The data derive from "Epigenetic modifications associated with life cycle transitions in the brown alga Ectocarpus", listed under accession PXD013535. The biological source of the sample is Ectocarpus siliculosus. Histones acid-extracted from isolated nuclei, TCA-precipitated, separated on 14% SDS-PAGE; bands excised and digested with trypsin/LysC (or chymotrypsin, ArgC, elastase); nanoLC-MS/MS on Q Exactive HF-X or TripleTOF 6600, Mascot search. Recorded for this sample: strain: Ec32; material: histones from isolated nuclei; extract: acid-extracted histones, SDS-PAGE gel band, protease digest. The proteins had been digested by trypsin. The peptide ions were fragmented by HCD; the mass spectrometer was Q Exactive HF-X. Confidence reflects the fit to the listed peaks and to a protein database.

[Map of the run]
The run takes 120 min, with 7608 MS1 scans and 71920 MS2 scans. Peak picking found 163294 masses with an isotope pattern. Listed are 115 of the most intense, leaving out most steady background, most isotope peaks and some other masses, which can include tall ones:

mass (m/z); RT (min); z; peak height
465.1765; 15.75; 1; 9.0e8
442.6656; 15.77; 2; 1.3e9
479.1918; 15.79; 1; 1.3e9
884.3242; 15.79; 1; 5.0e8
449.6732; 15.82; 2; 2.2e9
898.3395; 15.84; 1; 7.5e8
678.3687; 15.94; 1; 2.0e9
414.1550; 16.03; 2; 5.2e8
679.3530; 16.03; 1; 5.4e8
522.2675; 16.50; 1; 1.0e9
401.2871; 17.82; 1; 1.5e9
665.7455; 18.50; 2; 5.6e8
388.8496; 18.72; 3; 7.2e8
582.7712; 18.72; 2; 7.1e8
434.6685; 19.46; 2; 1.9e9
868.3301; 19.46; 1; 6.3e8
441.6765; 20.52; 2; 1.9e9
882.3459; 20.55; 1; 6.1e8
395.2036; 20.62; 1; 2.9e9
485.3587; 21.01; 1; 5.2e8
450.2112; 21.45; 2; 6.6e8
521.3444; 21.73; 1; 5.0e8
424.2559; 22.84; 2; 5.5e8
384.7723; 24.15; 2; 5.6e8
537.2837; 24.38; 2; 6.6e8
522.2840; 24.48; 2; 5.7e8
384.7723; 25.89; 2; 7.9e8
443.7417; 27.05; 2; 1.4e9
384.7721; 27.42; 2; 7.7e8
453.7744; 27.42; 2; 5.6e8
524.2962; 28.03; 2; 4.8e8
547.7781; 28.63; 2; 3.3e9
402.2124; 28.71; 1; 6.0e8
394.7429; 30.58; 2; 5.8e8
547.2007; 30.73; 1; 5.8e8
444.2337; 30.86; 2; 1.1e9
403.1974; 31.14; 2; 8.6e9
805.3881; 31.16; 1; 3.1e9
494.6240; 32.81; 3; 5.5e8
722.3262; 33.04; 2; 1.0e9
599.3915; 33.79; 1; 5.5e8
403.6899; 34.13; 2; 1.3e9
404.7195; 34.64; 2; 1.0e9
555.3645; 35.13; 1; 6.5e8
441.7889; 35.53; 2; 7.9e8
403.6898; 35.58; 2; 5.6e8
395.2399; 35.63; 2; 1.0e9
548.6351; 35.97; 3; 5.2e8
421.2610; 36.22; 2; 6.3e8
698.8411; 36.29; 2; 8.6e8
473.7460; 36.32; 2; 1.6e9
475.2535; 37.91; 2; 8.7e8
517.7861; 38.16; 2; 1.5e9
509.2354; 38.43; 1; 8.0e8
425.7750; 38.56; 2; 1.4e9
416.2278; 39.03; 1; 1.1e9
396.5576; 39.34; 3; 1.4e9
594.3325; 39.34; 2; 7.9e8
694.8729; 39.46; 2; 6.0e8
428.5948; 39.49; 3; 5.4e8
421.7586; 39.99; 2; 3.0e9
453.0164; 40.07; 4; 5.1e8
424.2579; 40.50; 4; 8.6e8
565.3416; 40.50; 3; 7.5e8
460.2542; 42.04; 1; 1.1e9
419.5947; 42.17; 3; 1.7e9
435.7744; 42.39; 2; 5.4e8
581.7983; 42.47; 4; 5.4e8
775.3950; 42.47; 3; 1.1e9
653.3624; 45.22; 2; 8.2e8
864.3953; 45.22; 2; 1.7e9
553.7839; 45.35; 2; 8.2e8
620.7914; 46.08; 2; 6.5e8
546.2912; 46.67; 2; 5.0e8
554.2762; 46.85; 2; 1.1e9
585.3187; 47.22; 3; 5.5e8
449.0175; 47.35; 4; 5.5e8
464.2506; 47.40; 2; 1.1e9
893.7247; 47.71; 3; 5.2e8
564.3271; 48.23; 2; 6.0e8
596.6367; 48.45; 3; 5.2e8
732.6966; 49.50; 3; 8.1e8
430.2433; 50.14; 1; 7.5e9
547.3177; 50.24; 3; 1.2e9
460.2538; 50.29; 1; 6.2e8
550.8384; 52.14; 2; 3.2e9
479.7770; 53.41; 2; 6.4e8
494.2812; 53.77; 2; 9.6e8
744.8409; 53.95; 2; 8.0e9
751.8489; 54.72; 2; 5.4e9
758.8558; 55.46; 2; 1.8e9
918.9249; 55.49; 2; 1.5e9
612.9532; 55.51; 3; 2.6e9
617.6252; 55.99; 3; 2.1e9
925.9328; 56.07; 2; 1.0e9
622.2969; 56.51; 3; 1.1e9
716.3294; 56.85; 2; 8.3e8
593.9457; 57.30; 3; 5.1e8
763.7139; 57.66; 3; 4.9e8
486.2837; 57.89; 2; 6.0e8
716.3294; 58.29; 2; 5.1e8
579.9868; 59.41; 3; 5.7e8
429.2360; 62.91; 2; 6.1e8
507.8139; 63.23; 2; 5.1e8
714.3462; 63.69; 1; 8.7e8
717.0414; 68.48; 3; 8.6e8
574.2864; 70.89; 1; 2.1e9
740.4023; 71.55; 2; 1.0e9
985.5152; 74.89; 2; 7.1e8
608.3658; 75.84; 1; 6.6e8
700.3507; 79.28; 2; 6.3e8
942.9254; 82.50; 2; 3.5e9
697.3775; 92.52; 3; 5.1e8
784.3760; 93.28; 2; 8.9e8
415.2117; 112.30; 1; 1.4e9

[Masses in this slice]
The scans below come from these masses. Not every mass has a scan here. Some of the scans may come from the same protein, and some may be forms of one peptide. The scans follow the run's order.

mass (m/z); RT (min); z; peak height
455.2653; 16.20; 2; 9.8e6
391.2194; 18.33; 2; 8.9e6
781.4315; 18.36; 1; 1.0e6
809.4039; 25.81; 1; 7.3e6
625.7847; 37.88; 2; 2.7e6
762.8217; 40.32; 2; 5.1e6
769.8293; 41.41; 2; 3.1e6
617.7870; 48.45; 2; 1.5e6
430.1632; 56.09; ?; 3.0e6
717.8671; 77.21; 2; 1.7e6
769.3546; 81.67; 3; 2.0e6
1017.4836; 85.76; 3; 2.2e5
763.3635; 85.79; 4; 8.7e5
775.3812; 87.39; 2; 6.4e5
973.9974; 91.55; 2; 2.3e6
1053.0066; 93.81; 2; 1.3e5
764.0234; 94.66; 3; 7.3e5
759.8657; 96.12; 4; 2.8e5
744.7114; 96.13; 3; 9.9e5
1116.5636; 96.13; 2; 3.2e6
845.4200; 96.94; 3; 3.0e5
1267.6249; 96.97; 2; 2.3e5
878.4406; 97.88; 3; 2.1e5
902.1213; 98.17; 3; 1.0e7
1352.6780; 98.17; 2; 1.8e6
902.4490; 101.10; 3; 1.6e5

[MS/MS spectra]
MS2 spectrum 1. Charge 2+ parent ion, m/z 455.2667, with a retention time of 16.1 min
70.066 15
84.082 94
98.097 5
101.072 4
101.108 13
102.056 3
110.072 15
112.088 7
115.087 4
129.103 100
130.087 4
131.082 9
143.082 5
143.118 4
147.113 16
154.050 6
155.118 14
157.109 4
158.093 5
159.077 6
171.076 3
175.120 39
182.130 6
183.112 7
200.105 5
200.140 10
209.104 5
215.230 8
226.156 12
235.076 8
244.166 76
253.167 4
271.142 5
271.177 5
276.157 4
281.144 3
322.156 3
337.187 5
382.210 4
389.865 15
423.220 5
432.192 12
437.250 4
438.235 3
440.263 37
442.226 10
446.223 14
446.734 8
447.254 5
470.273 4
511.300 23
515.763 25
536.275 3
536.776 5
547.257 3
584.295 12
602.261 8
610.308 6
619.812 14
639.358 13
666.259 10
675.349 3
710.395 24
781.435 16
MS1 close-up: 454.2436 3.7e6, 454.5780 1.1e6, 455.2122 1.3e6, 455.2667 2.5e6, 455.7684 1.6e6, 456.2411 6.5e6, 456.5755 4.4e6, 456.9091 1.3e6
Peak labels:
175.120	y1
440.263	y4
511.300	y5
639.358	y6
710.395	y7
781.435	y8
200.140	b2
271.177	b3
470.273	b5
157.109	y1-H2O
158.093	y1-NH3
182.130	b2-H2O
183.112	b2-NH3
253.167	b3-H2O
382.210	b4-NH3
101.108	a1
271.142	internal AAQ
337.187	internal APPA
70.066	Imm-P
84.082	Imm-K-NH3
101.072	Imm-Q
112.088	Imm-R-NH3
What it could be:
#1 KAAQAPPAR: firm

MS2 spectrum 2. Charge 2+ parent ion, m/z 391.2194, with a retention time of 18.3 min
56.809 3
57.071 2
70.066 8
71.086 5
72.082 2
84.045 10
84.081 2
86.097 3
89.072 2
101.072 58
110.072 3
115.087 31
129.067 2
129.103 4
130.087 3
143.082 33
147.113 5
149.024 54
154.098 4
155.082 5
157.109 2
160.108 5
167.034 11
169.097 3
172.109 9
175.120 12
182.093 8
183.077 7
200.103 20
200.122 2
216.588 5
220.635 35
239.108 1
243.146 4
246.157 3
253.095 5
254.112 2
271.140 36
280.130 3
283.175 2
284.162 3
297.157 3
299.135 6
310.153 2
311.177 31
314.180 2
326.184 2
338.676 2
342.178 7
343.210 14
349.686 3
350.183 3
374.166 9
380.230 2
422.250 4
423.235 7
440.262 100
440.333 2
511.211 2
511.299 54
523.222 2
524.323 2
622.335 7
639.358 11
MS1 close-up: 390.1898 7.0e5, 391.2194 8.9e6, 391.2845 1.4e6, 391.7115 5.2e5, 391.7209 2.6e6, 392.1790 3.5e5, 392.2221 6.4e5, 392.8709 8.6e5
Relative to scan 1, the neutral mass is about 128.09 Da lighter. The peaks in common include scan 1's y1, y4, y5 and y6. Shifted by that mass: that scan's b3 to 143.082 (b2 here), b5 to 342.178 (b4 here).
Peak labels:
175.120	y1
246.157	y2
343.210	y3
440.262	y4
220.635	y4++
511.299	y5
639.358	y6
143.082	b2
271.140	b3
342.178	b4
157.109	y1-H2O
326.184	y3-NH3
422.250	y4-H2O
423.235	y4-NH3
622.335	y6-NH3
254.112	b3-NH3
115.087	a2
243.146	a3
169.097	internal AP
172.109	internal AQ-CO
200.103	internal AQ
297.157	internal QAP
70.066	Imm-P
84.045	Imm-Q-NH3
101.072	Imm-Q
What it could be:
#1 AAQAPPAR: firm

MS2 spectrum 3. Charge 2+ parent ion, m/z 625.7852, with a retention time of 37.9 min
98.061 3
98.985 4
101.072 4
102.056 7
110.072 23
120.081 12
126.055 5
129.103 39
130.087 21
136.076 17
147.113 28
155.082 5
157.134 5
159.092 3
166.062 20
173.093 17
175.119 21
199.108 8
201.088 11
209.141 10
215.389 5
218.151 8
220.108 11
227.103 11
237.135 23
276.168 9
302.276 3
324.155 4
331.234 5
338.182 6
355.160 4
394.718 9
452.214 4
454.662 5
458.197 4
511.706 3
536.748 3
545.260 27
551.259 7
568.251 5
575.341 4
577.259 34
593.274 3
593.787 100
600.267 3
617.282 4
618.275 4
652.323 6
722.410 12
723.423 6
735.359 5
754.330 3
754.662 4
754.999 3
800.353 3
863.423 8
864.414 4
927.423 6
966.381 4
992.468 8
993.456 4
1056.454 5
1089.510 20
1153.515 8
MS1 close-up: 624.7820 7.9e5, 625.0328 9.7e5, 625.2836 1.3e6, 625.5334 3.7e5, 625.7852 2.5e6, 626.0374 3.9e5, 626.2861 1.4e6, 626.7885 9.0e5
Peak labels:
175.119	y1
338.182	y2
652.323	y4
927.423	y6
1056.454	y7
1153.515	y8
577.259	y8++
324.155	b3
452.214	b4
735.359	y5-CH4SO
863.423	y6-CH4SO
1089.510	y8-CH4SO
545.260	y8-CH4SO++
568.251	y8-H2O++
593.787	precursor-CH4SO++
101.072	Imm-Q
102.056	Imm-E
136.076	Imm-Y
159.092	Imm-W
What it could be:
#1 PPEQM[Oxidation]QWYR: firm

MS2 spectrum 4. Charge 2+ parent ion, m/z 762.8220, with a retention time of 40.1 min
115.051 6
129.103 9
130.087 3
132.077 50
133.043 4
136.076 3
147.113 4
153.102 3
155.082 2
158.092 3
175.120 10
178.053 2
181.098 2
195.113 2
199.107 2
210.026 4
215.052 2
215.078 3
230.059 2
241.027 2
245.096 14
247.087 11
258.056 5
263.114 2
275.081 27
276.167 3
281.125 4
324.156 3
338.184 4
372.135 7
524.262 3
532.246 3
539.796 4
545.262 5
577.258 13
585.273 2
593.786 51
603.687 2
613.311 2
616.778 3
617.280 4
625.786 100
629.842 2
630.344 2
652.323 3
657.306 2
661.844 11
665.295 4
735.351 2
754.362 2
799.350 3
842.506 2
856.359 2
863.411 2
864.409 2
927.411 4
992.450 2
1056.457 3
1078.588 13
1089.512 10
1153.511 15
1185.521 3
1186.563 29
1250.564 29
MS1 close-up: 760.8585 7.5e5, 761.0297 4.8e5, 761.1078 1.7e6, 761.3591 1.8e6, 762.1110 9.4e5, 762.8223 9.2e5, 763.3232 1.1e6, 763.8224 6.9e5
Relative to scan 3, this peptide measures about 274.07 Da heavier. Shared peaks include that scan's y1, y2, y4, y6, y7, y8 and y8++.
Peak labels:
175.120	y1
338.184	y2
524.262	y3
652.323	y4
799.350	y5
927.411	y6
1056.457	y7
1153.511	y8
577.258	y8++
1250.564	y9
625.786	y9++
275.081	b2
372.135	b3
158.092	y1-NH3
863.411	y6-CH4SO
1089.512	y8-CH4SO
545.262	y8-CH4SO++
1186.563	y9-CH4SO
593.786	y9-CH4SO++
616.778	y9-H2O++
617.280	y9-NH3++
258.056	b2-NH3
247.087	a2
195.113	internal PP
324.156	internal PPE
133.043	Imm-C(cam)
136.076	Imm-Y
864.409	y6-CH4SO iso1
What it could be:
#1 NC[Carbamidomethyl]PPEQM[Oxidation]QWYR: firm

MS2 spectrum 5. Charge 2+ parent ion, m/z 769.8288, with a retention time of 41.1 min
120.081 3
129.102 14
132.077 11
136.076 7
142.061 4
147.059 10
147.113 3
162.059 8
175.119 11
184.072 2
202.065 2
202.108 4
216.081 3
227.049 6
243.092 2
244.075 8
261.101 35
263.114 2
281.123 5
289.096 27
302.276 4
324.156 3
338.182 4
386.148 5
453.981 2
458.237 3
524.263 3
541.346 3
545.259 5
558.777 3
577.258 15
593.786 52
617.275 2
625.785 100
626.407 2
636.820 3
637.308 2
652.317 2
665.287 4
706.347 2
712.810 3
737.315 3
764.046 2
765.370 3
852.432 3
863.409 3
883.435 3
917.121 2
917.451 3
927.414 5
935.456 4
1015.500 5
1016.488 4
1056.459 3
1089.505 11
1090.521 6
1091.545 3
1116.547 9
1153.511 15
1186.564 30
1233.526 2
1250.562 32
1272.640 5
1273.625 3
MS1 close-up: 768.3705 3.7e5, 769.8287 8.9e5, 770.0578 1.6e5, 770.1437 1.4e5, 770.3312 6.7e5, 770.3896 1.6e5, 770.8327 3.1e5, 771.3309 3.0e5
Relative to scan 4, this peptide measures about 14.01 Da heavier. Recurring here: that scan's y3, y4, y6, y7, y8, y8++, y9 and y9++. Moved by the same mass: that scan's b2 to 289.096, b3 to 386.148.
Peak labels:
175.119	y1
338.182	y2
524.263	y3
652.317	y4
927.414	y6
1056.459	y7
1153.511	y8
577.258	y8++
1250.562	y9
625.785	y9++
712.810	y10++
289.096	b2
386.148	b3
1089.505	y8-CH4SO
545.259	y8-CH4SO++
1186.564	y9-CH4SO
1233.526	y9-NH3
593.786	y9-CH4SO++
617.275	y9-NH3++
261.101	a2
324.156	internal PPE
136.076	Imm-Y
What it could be:
#1 NC[Propionamide]PPEQM[Oxidation]QWYR: good

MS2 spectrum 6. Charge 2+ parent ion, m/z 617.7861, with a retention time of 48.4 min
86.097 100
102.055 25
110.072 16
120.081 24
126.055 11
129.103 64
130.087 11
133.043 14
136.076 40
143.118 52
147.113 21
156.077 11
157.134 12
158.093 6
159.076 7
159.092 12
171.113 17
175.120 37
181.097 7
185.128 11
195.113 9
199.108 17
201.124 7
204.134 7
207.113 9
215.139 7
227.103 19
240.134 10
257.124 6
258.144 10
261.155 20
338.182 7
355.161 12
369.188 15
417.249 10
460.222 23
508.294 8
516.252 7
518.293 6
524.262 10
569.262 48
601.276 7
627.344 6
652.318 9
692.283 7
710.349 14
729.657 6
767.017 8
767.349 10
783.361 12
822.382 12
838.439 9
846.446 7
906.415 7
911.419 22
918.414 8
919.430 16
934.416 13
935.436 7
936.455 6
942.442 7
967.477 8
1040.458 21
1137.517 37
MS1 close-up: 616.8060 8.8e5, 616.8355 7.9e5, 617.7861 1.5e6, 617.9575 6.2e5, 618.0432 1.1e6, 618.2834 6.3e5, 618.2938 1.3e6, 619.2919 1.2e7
Relative to scan 3, this peptide measures about 16.00 Da lighter. Recurring here: that scan's y1, y2 and y4. Moved by the same mass, divided by the ion's charge: that scan's y6 to 911.419, y7 to 1040.458, y8 to 1137.517, y8++ to 569.262.
Peak labels:
175.120	y1
338.182	y2
524.262	y3
652.318	y4
783.361	y5
911.419	y6
1040.458	y7
1137.517	y8
569.262	y8++
195.113	b2
158.093	y1-NH3
355.161	internal PEQ
102.055	Imm-E
136.076	Imm-Y
159.092	Imm-W
What it could be:
#1 PPEQMQWYR: firm

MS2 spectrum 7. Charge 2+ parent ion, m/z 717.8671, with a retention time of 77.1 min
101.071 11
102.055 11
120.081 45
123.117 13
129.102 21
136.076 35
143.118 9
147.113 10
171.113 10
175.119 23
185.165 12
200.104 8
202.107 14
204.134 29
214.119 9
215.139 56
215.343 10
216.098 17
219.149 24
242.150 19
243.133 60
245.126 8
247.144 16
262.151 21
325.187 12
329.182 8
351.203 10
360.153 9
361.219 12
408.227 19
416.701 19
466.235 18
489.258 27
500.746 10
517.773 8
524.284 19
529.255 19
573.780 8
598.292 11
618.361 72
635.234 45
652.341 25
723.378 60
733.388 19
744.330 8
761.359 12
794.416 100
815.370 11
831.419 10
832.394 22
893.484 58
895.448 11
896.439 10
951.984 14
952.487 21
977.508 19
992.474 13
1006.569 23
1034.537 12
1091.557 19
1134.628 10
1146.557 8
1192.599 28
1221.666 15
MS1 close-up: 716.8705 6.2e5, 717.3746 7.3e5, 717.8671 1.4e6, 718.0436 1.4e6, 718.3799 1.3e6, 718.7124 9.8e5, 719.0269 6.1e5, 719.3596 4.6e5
Peak labels:
147.113	y1
204.134	y2
351.203	y3
408.227	y4
618.361	y6
733.388	y7
977.508	y9
489.258	y9++
1034.537	y10
517.773	y10++
1091.557	y11
1192.599	y12
243.133	b2
129.102	y1-H2O
215.139	a2
216.098	internal TGG
360.153	internal PFD
102.055	Imm-E
120.081	Imm-F
What it could be:
#1 IETGGPFDPLGFGK: firm

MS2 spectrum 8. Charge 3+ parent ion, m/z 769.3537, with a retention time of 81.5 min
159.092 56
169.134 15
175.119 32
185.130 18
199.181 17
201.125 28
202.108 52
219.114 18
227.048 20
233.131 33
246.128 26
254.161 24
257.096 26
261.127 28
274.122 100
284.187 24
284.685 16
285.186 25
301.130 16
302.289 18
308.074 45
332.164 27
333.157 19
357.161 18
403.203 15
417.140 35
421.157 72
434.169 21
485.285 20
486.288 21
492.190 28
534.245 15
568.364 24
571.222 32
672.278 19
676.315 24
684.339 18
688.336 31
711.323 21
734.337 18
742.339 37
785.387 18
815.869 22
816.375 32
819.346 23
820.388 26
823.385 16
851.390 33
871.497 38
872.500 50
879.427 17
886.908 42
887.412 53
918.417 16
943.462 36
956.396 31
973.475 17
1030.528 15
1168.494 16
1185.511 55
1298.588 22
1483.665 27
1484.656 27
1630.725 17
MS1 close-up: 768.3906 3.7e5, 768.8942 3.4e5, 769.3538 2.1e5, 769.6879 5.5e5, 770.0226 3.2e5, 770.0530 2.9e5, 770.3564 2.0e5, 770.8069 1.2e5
Peak labels:
434.169	y3
571.222	y4
672.278	y5
819.346	y6
956.396	y7
1185.511	y9
1298.588	y10
1483.665	y12
742.339	y12++
1630.725	y13
815.869	y13++
851.390	y14++
886.908	y15++
943.462	y16++
274.122	b2
421.157	b3
534.245	b4
676.315	b6
823.385	b7
417.140	y3-NH3
1168.494	y9-NH3
357.161	b3-CH4SO
246.128	a2
185.130	internal LA
219.114	internal AF
233.131	internal M[Oxidation]L-CO
261.127	internal M[Oxidation]L
301.130	internal WN
308.074	internal C[Carbamidomethyl]M[Oxidation]
332.164	internal M[Oxidation]LA
333.157	internal FGQ
403.203	internal M[Oxidation]LAA
492.190	internal C[Carbamidomethyl]M[Oxidation]LA
159.092	Imm-W
816.375	y13++ iso1
887.412	y15++ iso1
1484.656	y12 iso1
What it could be:
#1 IC[Carbamidomethyl]M[Oxidation]LAAFGQITQHFTHWND: firm

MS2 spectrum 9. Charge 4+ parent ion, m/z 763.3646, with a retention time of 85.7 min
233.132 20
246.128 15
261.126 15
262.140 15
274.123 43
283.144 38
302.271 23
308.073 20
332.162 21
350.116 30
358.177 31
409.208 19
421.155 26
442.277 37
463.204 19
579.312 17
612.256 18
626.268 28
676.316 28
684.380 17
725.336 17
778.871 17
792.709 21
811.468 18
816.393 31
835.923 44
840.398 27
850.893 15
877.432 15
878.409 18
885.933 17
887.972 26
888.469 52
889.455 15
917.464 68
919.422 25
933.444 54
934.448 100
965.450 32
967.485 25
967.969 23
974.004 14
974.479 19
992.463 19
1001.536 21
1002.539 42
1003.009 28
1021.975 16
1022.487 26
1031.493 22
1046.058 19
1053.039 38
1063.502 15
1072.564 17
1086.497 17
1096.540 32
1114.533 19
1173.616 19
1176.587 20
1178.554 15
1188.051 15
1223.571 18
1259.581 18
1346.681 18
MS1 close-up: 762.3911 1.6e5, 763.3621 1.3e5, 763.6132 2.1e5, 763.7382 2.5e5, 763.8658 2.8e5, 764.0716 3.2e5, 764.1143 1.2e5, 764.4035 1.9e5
Relative to scan 8, this peptide measures about 744.39 Da heavier. Shared peaks include that scan's b2, b3 and b6. Moved by the same mass, divided by the ion's charge: scan 8's y3 to 1178.554 (y10 here), y12++ to 1114.533 (y19++ here), y13++ to 1188.051 (y20++ here), y14++ to 1223.571 (y21++ here).
Peak labels:
262.140	y2
409.208	y3
579.312	y5
878.409	y8
992.463	y9
1178.554	y10
850.893	y14++
965.450	y16++
1021.975	y17++
1114.533	y19++
1188.051	y20++
1223.571	y21++
877.432	y23+++
274.123	b2
421.155	b3
676.316	b6
246.128	a2
332.162	internal M[Oxidation]LA
What it could be:
#1 IC[Carbamidomethyl]M[Oxidation]LAAFGQITQHFTHWNDPSGIFDK: firm

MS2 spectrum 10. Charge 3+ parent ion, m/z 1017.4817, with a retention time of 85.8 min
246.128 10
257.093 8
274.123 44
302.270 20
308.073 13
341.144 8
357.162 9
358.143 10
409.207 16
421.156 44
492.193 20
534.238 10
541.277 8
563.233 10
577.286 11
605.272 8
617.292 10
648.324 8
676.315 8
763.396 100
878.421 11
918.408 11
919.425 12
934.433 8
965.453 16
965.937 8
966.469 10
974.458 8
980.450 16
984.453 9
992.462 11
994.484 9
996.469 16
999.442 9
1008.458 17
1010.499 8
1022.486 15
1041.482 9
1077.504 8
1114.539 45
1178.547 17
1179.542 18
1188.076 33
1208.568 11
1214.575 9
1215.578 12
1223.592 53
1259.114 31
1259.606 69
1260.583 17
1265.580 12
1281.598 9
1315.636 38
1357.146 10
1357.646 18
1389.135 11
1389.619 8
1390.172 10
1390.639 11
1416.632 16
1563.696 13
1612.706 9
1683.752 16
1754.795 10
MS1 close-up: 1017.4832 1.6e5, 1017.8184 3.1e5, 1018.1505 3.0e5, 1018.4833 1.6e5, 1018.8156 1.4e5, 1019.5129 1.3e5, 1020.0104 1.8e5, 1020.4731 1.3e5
Same neutral mass as scan 9, in a different charge state and at about the same time. The peaks in common include that scan's y3, y8, y9, y10, y16++, y19++, y20++ and y21++.
Peak labels:
409.207	y3
763.396	y7
878.421	y8
992.462	y9
1178.547	y10
1416.632	y12
1563.696	y13
965.453	y16++
1114.539	y19++
1188.076	y20++
1223.592	y21++
1259.114	y22++
1315.636	y23++
1389.135	y24++
274.123	b2
421.156	b3
534.238	b4
605.272	b5
676.315	b6
1008.458	b9
648.324	y6-H2O
974.458	y9-H2O
1683.752	y14-NH3
1077.504	y18-NH3++
1179.542	y20-NH3++
1214.575	y21-H2O++
541.277	b5-CH4SO
246.128	a2
577.286	a5
308.073	internal C[Carbamidomethyl]M[Oxidation]
492.193	internal C[Carbamidomethyl]M[Oxidation]LA
617.292	internal PSGIFD
1259.606	y22++ iso1
What it could be:
#1 IC[Carbamidomethyl]M[Oxidation]LAAFGQITQHFTHWNDPSGIFDK: firm

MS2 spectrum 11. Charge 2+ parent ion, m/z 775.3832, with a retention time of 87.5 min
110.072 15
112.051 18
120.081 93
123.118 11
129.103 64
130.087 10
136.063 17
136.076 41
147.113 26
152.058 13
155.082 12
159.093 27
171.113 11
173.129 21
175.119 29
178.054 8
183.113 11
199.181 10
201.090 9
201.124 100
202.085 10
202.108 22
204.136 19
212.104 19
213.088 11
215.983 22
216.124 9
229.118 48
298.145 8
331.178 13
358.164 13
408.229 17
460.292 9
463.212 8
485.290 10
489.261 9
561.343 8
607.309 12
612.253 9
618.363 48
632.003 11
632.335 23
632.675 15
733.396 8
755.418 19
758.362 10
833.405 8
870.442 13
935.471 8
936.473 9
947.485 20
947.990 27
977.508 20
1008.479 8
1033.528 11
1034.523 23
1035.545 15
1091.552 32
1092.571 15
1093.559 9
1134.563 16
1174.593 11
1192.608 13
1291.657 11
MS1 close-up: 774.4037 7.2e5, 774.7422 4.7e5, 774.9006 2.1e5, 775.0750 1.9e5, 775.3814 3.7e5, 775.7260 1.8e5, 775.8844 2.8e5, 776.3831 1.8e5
Relative to scan 7, the neutral mass is about 115.03 Da heavier. The peaks in common include that scan's y4, y6, y7, y9, y9++, y10, y11 and y12. Moved by the same mass: scan 7's b2 to 358.164 (b3 here).
Peak labels:
147.113	y1
204.136	y2
408.229	y4
618.363	y6
733.396	y7
977.508	y9
489.261	y9++
1034.523	y10
1091.552	y11
1192.608	y12
229.118	b2
358.164	b3
129.103	y1-H2O
130.087	y1-NH3
1174.593	y12-H2O
201.124	a2
155.082	internal GP
171.113	internal LG
212.104	internal GGP
213.088	internal DP
120.081	Imm-F
What it could be:
#1 DIETGGPFDPLGFGK: firm

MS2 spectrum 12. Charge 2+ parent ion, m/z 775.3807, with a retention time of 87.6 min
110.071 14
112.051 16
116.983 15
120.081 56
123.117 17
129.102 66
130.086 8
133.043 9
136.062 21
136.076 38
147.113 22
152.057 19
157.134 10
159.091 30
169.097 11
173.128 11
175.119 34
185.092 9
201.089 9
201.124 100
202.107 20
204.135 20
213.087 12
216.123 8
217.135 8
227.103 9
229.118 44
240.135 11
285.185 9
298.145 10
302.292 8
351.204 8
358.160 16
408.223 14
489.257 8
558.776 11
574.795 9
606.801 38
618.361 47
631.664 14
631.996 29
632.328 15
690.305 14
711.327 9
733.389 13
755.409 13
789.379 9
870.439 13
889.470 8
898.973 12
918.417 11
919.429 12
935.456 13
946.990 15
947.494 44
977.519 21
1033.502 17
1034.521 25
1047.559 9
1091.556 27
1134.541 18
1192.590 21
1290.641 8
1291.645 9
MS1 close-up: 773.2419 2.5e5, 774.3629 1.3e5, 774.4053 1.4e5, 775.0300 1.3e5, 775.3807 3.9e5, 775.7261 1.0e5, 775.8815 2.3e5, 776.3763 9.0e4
Same precursor as scan 11 and at about the same time. The peaks in common include scan 11's y4, y6, y7, y9, y9++, y10, y11 and y12.
Peak labels:
147.113	y1
204.135	y2
351.204	y3
408.223	y4
618.361	y6
733.389	y7
977.519	y9
489.257	y9++
1034.521	y10
1091.556	y11
1192.590	y12
229.118	b2
358.160	b3
129.102	y1-H2O
130.086	y1-NH3
201.124	a2
120.081	Imm-F
What it could be:
#1 DIETGGPFDPLGFGK: firm

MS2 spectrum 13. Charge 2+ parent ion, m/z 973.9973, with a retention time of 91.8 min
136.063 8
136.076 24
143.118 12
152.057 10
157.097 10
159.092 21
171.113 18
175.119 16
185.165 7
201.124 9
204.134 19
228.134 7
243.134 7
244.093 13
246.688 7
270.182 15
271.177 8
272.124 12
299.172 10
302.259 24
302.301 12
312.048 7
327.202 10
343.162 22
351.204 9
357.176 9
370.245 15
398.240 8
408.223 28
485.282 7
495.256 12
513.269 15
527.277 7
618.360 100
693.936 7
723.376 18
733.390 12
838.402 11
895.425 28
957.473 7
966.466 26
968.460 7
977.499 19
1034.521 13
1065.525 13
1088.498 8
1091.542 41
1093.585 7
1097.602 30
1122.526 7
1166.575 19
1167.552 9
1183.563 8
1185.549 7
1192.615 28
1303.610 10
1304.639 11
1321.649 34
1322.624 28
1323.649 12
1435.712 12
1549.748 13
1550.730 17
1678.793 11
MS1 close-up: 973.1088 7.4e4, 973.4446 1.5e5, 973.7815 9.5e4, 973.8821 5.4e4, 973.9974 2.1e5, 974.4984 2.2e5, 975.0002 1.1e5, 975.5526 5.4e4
Against scan 11, the neutral mass is about 397.23 Da heavier. The peaks in common include scan 11's y2, y4, y6, y7, y9, y10, y11 and y12.
Peak labels:
204.134	y2
351.204	y3
408.223	y4
618.360	y6
733.390	y7
977.499	y9
1034.521	y10
1091.542	y11
1192.615	y12
1321.649	y13
1549.748	y15
171.113	b2
270.182	b3
327.202	b4
398.240	b5
513.269	b6
1303.610	y13-H2O
1304.639	y13-NH3
495.256	b6-H2O
143.118	a2
370.245	a5
157.097	internal VG
228.134	internal VGA
243.134	internal IE
244.093	internal GAD
343.162	internal VGAD
357.176	internal GADI
What it could be:
#1 GLVGADIETGGPFDPLGFGK: firm

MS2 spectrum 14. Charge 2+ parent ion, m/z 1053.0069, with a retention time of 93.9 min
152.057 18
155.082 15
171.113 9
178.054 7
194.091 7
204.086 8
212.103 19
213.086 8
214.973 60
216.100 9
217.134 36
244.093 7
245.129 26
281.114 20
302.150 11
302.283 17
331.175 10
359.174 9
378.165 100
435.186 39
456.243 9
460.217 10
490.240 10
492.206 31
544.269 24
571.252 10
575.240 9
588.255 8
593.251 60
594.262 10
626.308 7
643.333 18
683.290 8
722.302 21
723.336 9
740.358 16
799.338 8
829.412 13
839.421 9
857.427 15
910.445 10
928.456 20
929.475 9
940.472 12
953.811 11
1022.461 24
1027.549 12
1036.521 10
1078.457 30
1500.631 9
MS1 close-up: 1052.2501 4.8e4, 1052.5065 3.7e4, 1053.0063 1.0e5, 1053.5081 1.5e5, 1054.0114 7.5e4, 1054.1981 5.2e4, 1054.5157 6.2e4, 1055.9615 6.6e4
Peak labels:
281.114	y2
378.165	y3
435.186	y4
492.206	y5
593.251	y6
722.302	y7
1078.457	y11
171.113	b2
544.269	b6
643.333	b7
928.456	b10
1027.549	b11
575.240	y6-H2O
626.308	b7-NH3
740.358	b8-H2O
910.445	b10-H2O
155.082	internal GP
212.103	internal GGP
217.134	internal PF-CO
244.093	internal GAD
245.129	internal PF
302.150	internal GPF
What it could be:
#1 AVSTNAVDGLVGADIETGGPFD: firm

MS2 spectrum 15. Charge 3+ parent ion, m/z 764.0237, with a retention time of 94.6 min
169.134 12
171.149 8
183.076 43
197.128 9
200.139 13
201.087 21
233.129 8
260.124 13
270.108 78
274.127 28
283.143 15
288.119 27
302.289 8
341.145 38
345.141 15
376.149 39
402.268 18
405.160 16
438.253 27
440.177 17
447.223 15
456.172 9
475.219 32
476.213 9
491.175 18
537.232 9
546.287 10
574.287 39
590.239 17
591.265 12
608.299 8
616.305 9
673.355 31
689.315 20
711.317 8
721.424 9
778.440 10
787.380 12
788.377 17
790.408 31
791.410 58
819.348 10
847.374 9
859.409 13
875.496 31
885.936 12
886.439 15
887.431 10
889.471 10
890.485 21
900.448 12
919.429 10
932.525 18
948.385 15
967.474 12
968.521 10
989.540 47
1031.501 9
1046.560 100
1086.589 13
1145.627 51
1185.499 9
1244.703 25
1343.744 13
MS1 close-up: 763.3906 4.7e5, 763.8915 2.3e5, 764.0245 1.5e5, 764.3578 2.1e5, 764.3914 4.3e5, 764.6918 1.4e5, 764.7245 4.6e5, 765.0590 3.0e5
Peak labels:
819.348	y6
1185.499	y9
274.127	b2
405.160	b3
What it could be:
#1 IC[Carbamidomethyl]MLAAFGQITQHFTHWND: speculative

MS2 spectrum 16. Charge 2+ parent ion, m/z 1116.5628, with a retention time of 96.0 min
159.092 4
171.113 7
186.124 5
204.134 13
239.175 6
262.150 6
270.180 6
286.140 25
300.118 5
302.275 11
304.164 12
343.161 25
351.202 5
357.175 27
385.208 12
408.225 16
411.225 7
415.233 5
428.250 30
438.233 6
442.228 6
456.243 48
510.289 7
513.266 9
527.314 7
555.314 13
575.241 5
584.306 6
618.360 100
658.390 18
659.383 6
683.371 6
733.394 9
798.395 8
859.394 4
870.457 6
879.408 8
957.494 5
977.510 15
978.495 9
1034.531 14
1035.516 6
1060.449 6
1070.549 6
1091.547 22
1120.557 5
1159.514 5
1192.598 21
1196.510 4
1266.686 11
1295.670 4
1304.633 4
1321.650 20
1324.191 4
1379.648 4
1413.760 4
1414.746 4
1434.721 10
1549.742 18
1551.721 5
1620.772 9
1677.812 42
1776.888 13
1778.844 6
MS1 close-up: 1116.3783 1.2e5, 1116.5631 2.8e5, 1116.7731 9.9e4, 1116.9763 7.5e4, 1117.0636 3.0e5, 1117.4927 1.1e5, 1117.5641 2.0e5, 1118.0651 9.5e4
Compared with scan 13, this peptide measures about 285.13 Da heavier. The peaks in common include that scan's y6, y7, y9, y10, y11, y12, y13 and y15. Shifted by that mass: scan 13's b2 to 456.243 (b5 here), b3 to 555.314 (b6 here), b5 to 683.371 (b8 here), b6 to 798.395 (b9 here).
Peak labels:
204.134	y2
351.202	y3
408.225	y4
618.360	y6
733.394	y7
977.510	y9
1034.531	y10
1091.547	y11
1192.598	y12
1321.650	y13
1434.721	y14
1549.742	y15
1620.772	y16
1677.812	y17
1776.888	y18
171.113	b2
286.140	b3
343.161	b4
456.243	b5
555.314	b6
683.371	b8
798.395	b9
186.124	y2-H2O
438.233	b5-H2O
428.250	a5
270.180	internal GLV
357.175	internal GADI
385.208	internal VDGL
415.233	internal PLGF
What it could be:
#1 AVDGLVGADIETGGPFDPLGFGK: firm

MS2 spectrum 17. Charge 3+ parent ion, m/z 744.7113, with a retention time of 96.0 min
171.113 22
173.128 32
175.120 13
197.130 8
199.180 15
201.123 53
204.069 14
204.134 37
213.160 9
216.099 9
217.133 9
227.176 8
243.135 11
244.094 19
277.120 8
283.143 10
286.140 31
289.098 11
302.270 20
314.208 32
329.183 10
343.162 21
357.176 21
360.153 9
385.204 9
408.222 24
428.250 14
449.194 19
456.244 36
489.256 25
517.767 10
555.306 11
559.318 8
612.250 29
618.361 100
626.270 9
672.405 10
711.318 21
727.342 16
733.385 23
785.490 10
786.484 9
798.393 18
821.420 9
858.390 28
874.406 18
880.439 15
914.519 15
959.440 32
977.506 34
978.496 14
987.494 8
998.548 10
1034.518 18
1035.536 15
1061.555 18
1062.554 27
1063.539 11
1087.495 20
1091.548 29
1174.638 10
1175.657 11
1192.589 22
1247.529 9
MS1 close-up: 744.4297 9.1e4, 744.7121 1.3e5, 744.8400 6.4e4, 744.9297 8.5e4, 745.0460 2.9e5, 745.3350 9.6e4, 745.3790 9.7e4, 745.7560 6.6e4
Same neutral mass as scan 16, at another charge and at about the same time. The peaks in common include scan 16's y2, y4, y6, y7, y9, y10, y11 and y12.
Peak labels:
204.134	y2
408.222	y4
618.361	y6
733.385	y7
977.506	y9
489.256	y9++
1034.518	y10
517.767	y10++
1091.548	y11
1192.589	y12
171.113	b2
286.140	b3
343.162	b4
456.244	b5
555.306	b6
798.393	b9
880.439	y18-NH3++
428.250	a5
216.099	internal TGG
244.094	internal GAD
357.176	internal GADI
360.153	internal PFD
385.204	internal VDGL
What it could be:
#1 AVDGLVGADIETGGPFDPLGFGK: firm

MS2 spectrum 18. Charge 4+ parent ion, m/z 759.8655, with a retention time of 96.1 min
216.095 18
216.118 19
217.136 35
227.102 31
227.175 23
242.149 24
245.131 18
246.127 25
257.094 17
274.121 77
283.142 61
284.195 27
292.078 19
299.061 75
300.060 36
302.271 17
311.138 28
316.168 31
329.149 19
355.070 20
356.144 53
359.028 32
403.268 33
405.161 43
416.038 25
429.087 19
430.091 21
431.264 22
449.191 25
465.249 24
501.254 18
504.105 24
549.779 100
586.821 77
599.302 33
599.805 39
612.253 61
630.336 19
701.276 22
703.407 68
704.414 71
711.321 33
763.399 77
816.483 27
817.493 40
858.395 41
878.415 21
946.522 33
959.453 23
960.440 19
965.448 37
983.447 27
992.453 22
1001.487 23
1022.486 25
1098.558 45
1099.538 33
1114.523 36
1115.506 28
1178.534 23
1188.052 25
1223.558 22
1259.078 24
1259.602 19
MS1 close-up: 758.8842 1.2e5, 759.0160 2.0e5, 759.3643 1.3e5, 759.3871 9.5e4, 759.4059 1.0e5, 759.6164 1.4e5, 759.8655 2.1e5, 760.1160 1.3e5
Peak labels:
763.399	y7
878.415	y8
1178.534	y10
965.448	y16++
1114.523	y19++
1188.052	y20++
1223.558	y21++
1259.078	y22++
274.121	b2
405.161	b3
992.453	b9
246.127	a2
316.168	internal MLA
What it could be:
#1 IC[Carbamidomethyl]MLAAFGQITQHFTHWNDPSGIFDK picked at isotope +2: good

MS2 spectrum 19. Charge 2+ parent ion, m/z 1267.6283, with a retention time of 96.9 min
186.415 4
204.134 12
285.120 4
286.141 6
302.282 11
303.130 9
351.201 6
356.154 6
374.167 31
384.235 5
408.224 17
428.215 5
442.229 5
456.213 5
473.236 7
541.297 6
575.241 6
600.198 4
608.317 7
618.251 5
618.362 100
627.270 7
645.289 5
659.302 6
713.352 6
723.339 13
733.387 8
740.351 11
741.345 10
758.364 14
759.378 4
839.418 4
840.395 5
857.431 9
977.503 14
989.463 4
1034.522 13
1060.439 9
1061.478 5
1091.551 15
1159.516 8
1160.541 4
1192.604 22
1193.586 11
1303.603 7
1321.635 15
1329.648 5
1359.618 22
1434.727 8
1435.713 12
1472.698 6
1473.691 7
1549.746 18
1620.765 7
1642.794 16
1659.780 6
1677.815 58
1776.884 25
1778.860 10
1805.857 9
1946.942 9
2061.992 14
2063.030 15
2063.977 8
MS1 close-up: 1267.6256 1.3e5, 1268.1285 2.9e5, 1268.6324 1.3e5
Relative to scan 17, this peptide measures about 302.13 Da heavier. Recurring here: scan 17's y2, y4, y6, y7, y9, y10, y11 and y12. Moved by the same mass: that scan's b2 to 473.236 (b5 here), b4 to 645.289 (b7 here), b5 to 758.364 (b8 here), b6 to 857.431 (b9 here).
Peak labels:
204.134	y2
351.201	y3
408.224	y4
618.362	y6
733.387	y7
977.503	y9
1034.522	y10
1091.551	y11
1192.604	y12
1321.635	y13
1434.727	y14
1549.746	y15
1620.765	y16
1677.815	y17
839.418	y17++
1776.884	y18
2061.992	y21
303.130	b3
374.167	b4
473.236	b5
645.289	b7
758.364	b8
857.431	b9
1659.780	y17-H2O
285.120	b3-H2O
356.154	b4-H2O
456.213	b5-NH3
627.270	b7-H2O
740.351	b8-H2O
741.345	b8-NH3
840.395	b9-NH3
286.141	internal AVD
What it could be:
#1 STNAVDGLVGADIETGGPFDPLGFGK: firm

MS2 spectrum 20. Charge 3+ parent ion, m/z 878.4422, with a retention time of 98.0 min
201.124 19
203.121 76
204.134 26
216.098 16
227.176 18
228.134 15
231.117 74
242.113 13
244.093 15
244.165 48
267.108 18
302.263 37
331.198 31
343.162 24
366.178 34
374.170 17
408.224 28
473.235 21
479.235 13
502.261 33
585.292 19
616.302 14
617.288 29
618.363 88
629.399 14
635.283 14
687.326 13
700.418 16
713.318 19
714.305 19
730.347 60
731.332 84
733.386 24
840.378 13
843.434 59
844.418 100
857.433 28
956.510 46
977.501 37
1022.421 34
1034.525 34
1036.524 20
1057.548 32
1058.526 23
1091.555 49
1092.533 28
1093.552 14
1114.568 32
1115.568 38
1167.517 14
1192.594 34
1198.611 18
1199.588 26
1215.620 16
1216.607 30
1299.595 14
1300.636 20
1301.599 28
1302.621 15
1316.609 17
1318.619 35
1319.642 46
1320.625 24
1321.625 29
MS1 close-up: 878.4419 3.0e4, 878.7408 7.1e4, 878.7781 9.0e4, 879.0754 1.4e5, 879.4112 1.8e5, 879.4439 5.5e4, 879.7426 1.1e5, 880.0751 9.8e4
Compared with scan 19, the neutral mass is about 99.06 Da heavier. Recurring here: scan 19's y4, y6, y7, y9, y10, y11, y12 and y13. Moved by the same mass: scan 19's b4 to 473.235 (b5 here), b8 to 857.433 (b9 here), b9 to 956.510 (b10 here).
Peak labels:
204.134	y2
408.224	y4
618.363	y6
733.386	y7
977.501	y9
1034.525	y10
1091.555	y11
1192.594	y12
1321.625	y13
473.235	b5
687.326	b7
857.433	b9
956.510	b10
1199.588	b13
216.098	internal TGG
228.134	internal VGA
244.093	internal GAD
343.162	internal AVDG
What it could be:
#1 VSTNAVDGLVGADIETGGPFDPLGFGK: firm

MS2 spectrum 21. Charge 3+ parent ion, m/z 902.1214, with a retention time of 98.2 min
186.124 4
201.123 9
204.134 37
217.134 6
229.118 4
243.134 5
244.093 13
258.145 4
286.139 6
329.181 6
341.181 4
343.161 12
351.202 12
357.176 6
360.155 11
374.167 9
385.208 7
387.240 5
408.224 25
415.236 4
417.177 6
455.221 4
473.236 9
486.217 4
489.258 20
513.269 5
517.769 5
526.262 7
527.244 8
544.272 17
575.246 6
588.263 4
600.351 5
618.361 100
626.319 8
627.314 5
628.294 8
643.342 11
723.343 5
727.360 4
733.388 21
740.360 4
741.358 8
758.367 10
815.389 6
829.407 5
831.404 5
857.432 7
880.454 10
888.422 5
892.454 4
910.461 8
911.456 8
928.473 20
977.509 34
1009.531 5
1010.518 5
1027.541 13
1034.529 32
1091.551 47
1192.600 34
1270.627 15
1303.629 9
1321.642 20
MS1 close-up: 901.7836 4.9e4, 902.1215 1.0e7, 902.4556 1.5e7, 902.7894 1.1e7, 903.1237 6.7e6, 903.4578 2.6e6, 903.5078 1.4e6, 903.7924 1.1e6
Against scan 20, the neutral mass is about 71.04 Da heavier. Recurring here: scan 20's y4, y6, y7, y9, y10, y11, y12 and y13. Moved by the same mass: scan 20's b5 to 544.272 (b6 here), b7 to 758.367 (b8 here), b9 to 928.473 (b10 here), b10 to 1027.541 (b11 here), b13 to 1270.627 (b14 here).
Peak labels:
204.134	y2
351.202	y3
408.224	y4
618.361	y6
733.388	y7
880.454	y8
977.509	y9
489.258	y9++
1034.529	y10
517.769	y10++
1091.551	y11
1192.600	y12
1321.642	y13
258.145	b3
473.236	b5
544.272	b6
643.342	b7
758.367	b8
815.389	b9
928.473	b10
1027.541	b11
1270.627	b14
186.124	y2-H2O
1303.629	y13-H2O
341.181	b4-H2O
455.221	b5-H2O
526.262	b6-H2O
527.244	b6-NH3
626.319	b7-NH3
740.360	b8-H2O
910.461	b10-H2O
1009.531	b11-H2O
1010.518	b11-NH3
201.123	internal DI-CO
229.118	internal DI
243.134	internal IE
244.093	internal GAD
286.139	internal AVD
343.161	internal AVDG
357.176	internal GADI
360.155	internal PFD
374.167	internal STNA
385.208	internal VDGL
415.236	internal PLGF
417.177	internal GPFD
627.314	internal PFDPLG
911.456	b10-H2O iso1
What it could be:
#1 AVSTNAVDGLVGADIETGGPFDPLGFGK: firm

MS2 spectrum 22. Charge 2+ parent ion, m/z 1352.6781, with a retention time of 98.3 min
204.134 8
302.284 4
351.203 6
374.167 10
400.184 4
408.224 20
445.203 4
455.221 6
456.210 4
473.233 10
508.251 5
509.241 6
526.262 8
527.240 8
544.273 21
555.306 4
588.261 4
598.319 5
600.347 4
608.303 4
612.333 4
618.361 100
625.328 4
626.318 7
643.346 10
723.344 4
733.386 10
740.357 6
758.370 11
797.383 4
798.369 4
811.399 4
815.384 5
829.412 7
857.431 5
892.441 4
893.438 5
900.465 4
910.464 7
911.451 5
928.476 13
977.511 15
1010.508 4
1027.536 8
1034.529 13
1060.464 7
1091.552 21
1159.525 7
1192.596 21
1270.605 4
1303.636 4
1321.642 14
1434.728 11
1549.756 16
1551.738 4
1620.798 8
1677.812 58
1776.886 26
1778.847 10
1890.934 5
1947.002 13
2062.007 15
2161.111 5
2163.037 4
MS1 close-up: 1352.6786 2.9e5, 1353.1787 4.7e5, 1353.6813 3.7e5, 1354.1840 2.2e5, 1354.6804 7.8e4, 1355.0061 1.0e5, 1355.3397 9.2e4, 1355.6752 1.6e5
The same neutral mass as scan 21, in a different charge state and at about the same time. Shared peaks include scan 21's y4, y6, y7, y9, y10, y11, y12 and y13.
Peak labels:
204.134	y2
351.203	y3
408.224	y4
618.361	y6
733.386	y7
977.511	y9
1034.529	y10
1091.552	y11
1192.596	y12
1321.642	y13
1434.728	y14
1549.756	y15
1620.798	y16
1677.812	y17
1776.886	y18
1947.002	y20
2062.007	y21
2161.111	y22
473.233	b5
544.273	b6
643.346	b7
758.370	b8
815.384	b9
928.476	b10
1027.536	b11
1303.636	y13-H2O
455.221	b5-H2O
456.210	b5-NH3
526.262	b6-H2O
527.240	b6-NH3
625.328	b7-H2O
626.318	b7-NH3
740.357	b8-H2O
797.383	b9-H2O
798.369	b9-NH3
910.464	b10-H2O
911.451	b10-NH3
1010.508	b11-NH3
374.167	internal STNA
400.184	internal NAVD
What it could be:
#1 AVSTNAVDGLVGADIETGGPFDPLGFGK: firm

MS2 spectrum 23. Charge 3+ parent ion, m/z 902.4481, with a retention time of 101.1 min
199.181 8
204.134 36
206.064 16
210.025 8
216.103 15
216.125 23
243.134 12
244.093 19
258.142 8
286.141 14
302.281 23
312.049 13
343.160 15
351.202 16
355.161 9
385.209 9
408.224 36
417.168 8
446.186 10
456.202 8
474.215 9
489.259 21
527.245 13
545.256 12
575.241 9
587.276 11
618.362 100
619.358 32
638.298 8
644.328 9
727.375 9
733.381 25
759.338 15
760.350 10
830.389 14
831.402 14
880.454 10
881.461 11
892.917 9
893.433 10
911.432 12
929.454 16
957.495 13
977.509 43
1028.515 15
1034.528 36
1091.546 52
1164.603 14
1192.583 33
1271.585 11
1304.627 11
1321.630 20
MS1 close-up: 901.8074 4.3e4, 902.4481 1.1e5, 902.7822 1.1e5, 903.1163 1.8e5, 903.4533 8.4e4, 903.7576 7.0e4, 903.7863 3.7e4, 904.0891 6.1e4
Relative to scan 21, this peptide measures about 0.98 Da heavier. Recurring here: scan 21's y7, y8, y9, y9++, y10, y11, y12 and y13. Shifted by that mass: scan 21's b5 to 474.215, b6 to 545.256, b7 to 644.328, b8 to 759.338, b10 to 929.454.
Peak labels:
204.134	y2
351.202	y3
408.224	y4
618.362	y6
733.381	y7
880.454	y8
977.509	y9
489.259	y9++
1034.528	y10
1091.546	y11
1192.583	y12
1321.630	y13
258.142	b3
474.215	b5
545.256	b6
644.328	b7
759.338	b8
929.454	b10
1028.515	b11
1304.627	y13-NH3
830.389	y17-H2O++
456.202	b5-H2O
527.245	b6-H2O
911.432	b10-H2O
243.134	internal IE
244.093	internal GAD
286.141	internal N[Deamidated]AV
343.160	internal AVDG
385.209	internal VDGL
881.461	y8 iso1
What it could be:
#1 AVSTN[Deamidated]AVDGLVGADIETGGPFDPLGFGK: firm

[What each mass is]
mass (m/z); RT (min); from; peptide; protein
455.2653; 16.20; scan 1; KAAQAPPAR; LHCP5
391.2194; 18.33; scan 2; AAQAPPAR; LHCP5
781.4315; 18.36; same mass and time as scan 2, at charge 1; AAQAPPAR; LHCP5
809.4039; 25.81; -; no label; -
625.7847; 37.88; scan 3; PPEQM[Oxidation]QWYR; LHCP5
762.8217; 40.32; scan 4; NC[Carbamidomethyl]PPEQM[Oxidation]QWYR; LHCP5
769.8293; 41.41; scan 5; NC[Propionamide]PPEQM[Oxidation]QWYR; LHCP5
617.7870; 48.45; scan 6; PPEQMQWYR; LHCP5
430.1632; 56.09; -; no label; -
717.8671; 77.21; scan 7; IETGGPFDPLGFGK; LHCP5
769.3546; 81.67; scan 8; IC[Carbamidomethyl]M[Oxidation]LAAFGQITQHFTHWND; LHCP5
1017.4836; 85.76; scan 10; IC[Carbamidomethyl]M[Oxidation]LAAFGQITQHFTHWNDPSGIFDK; LHCP5
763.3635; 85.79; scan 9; IC[Carbamidomethyl]M[Oxidation]LAAFGQITQHFTHWNDPSGIFDK; LHCP5
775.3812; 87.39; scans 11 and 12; DIETGGPFDPLGFGK; LHCP5
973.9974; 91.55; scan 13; GLVGADIETGGPFDPLGFGK; LHCP5
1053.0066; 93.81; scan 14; AVSTNAVDGLVGADIETGGPFD; LHCP5
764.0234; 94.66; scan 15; IC[Carbamidomethyl]MLAAFGQITQHFTHWND (only a guess); LHCP5, if the peptide is right
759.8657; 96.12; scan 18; IC[Carbamidomethyl]MLAAFGQITQHFTHWNDPSGIFDK picked at isotope +2; LHCP5
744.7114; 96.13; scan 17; AVDGLVGADIETGGPFDPLGFGK; LHCP5
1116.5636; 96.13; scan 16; AVDGLVGADIETGGPFDPLGFGK; LHCP5
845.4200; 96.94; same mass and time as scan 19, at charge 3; STNAVDGLVGADIETGGPFDPLGFGK; LHCP5
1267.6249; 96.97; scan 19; STNAVDGLVGADIETGGPFDPLGFGK; LHCP5
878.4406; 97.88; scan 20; VSTNAVDGLVGADIETGGPFDPLGFGK; LHCP5
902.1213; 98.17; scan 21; AVSTNAVDGLVGADIETGGPFDPLGFGK; LHCP5
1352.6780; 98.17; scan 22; AVSTNAVDGLVGADIETGGPFDPLGFGK; LHCP5
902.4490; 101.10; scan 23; AVSTN[Deamidated]AVDGLVGADIETGGPFDPLGFGK; LHCP5

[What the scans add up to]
- Scans 1, 2, 3, 4, 5, 6, 7, 8, 9, 10, 11, 12, 13, 14, 16, 17, 18, 19, 20, 21, 22 and 23: 14 peptides of Light harvesting complex protein (LHCP5, D8LDI3). These scans cover residues 46-93 and 102-127 of its 231 residues. Scan 15 may belong here too.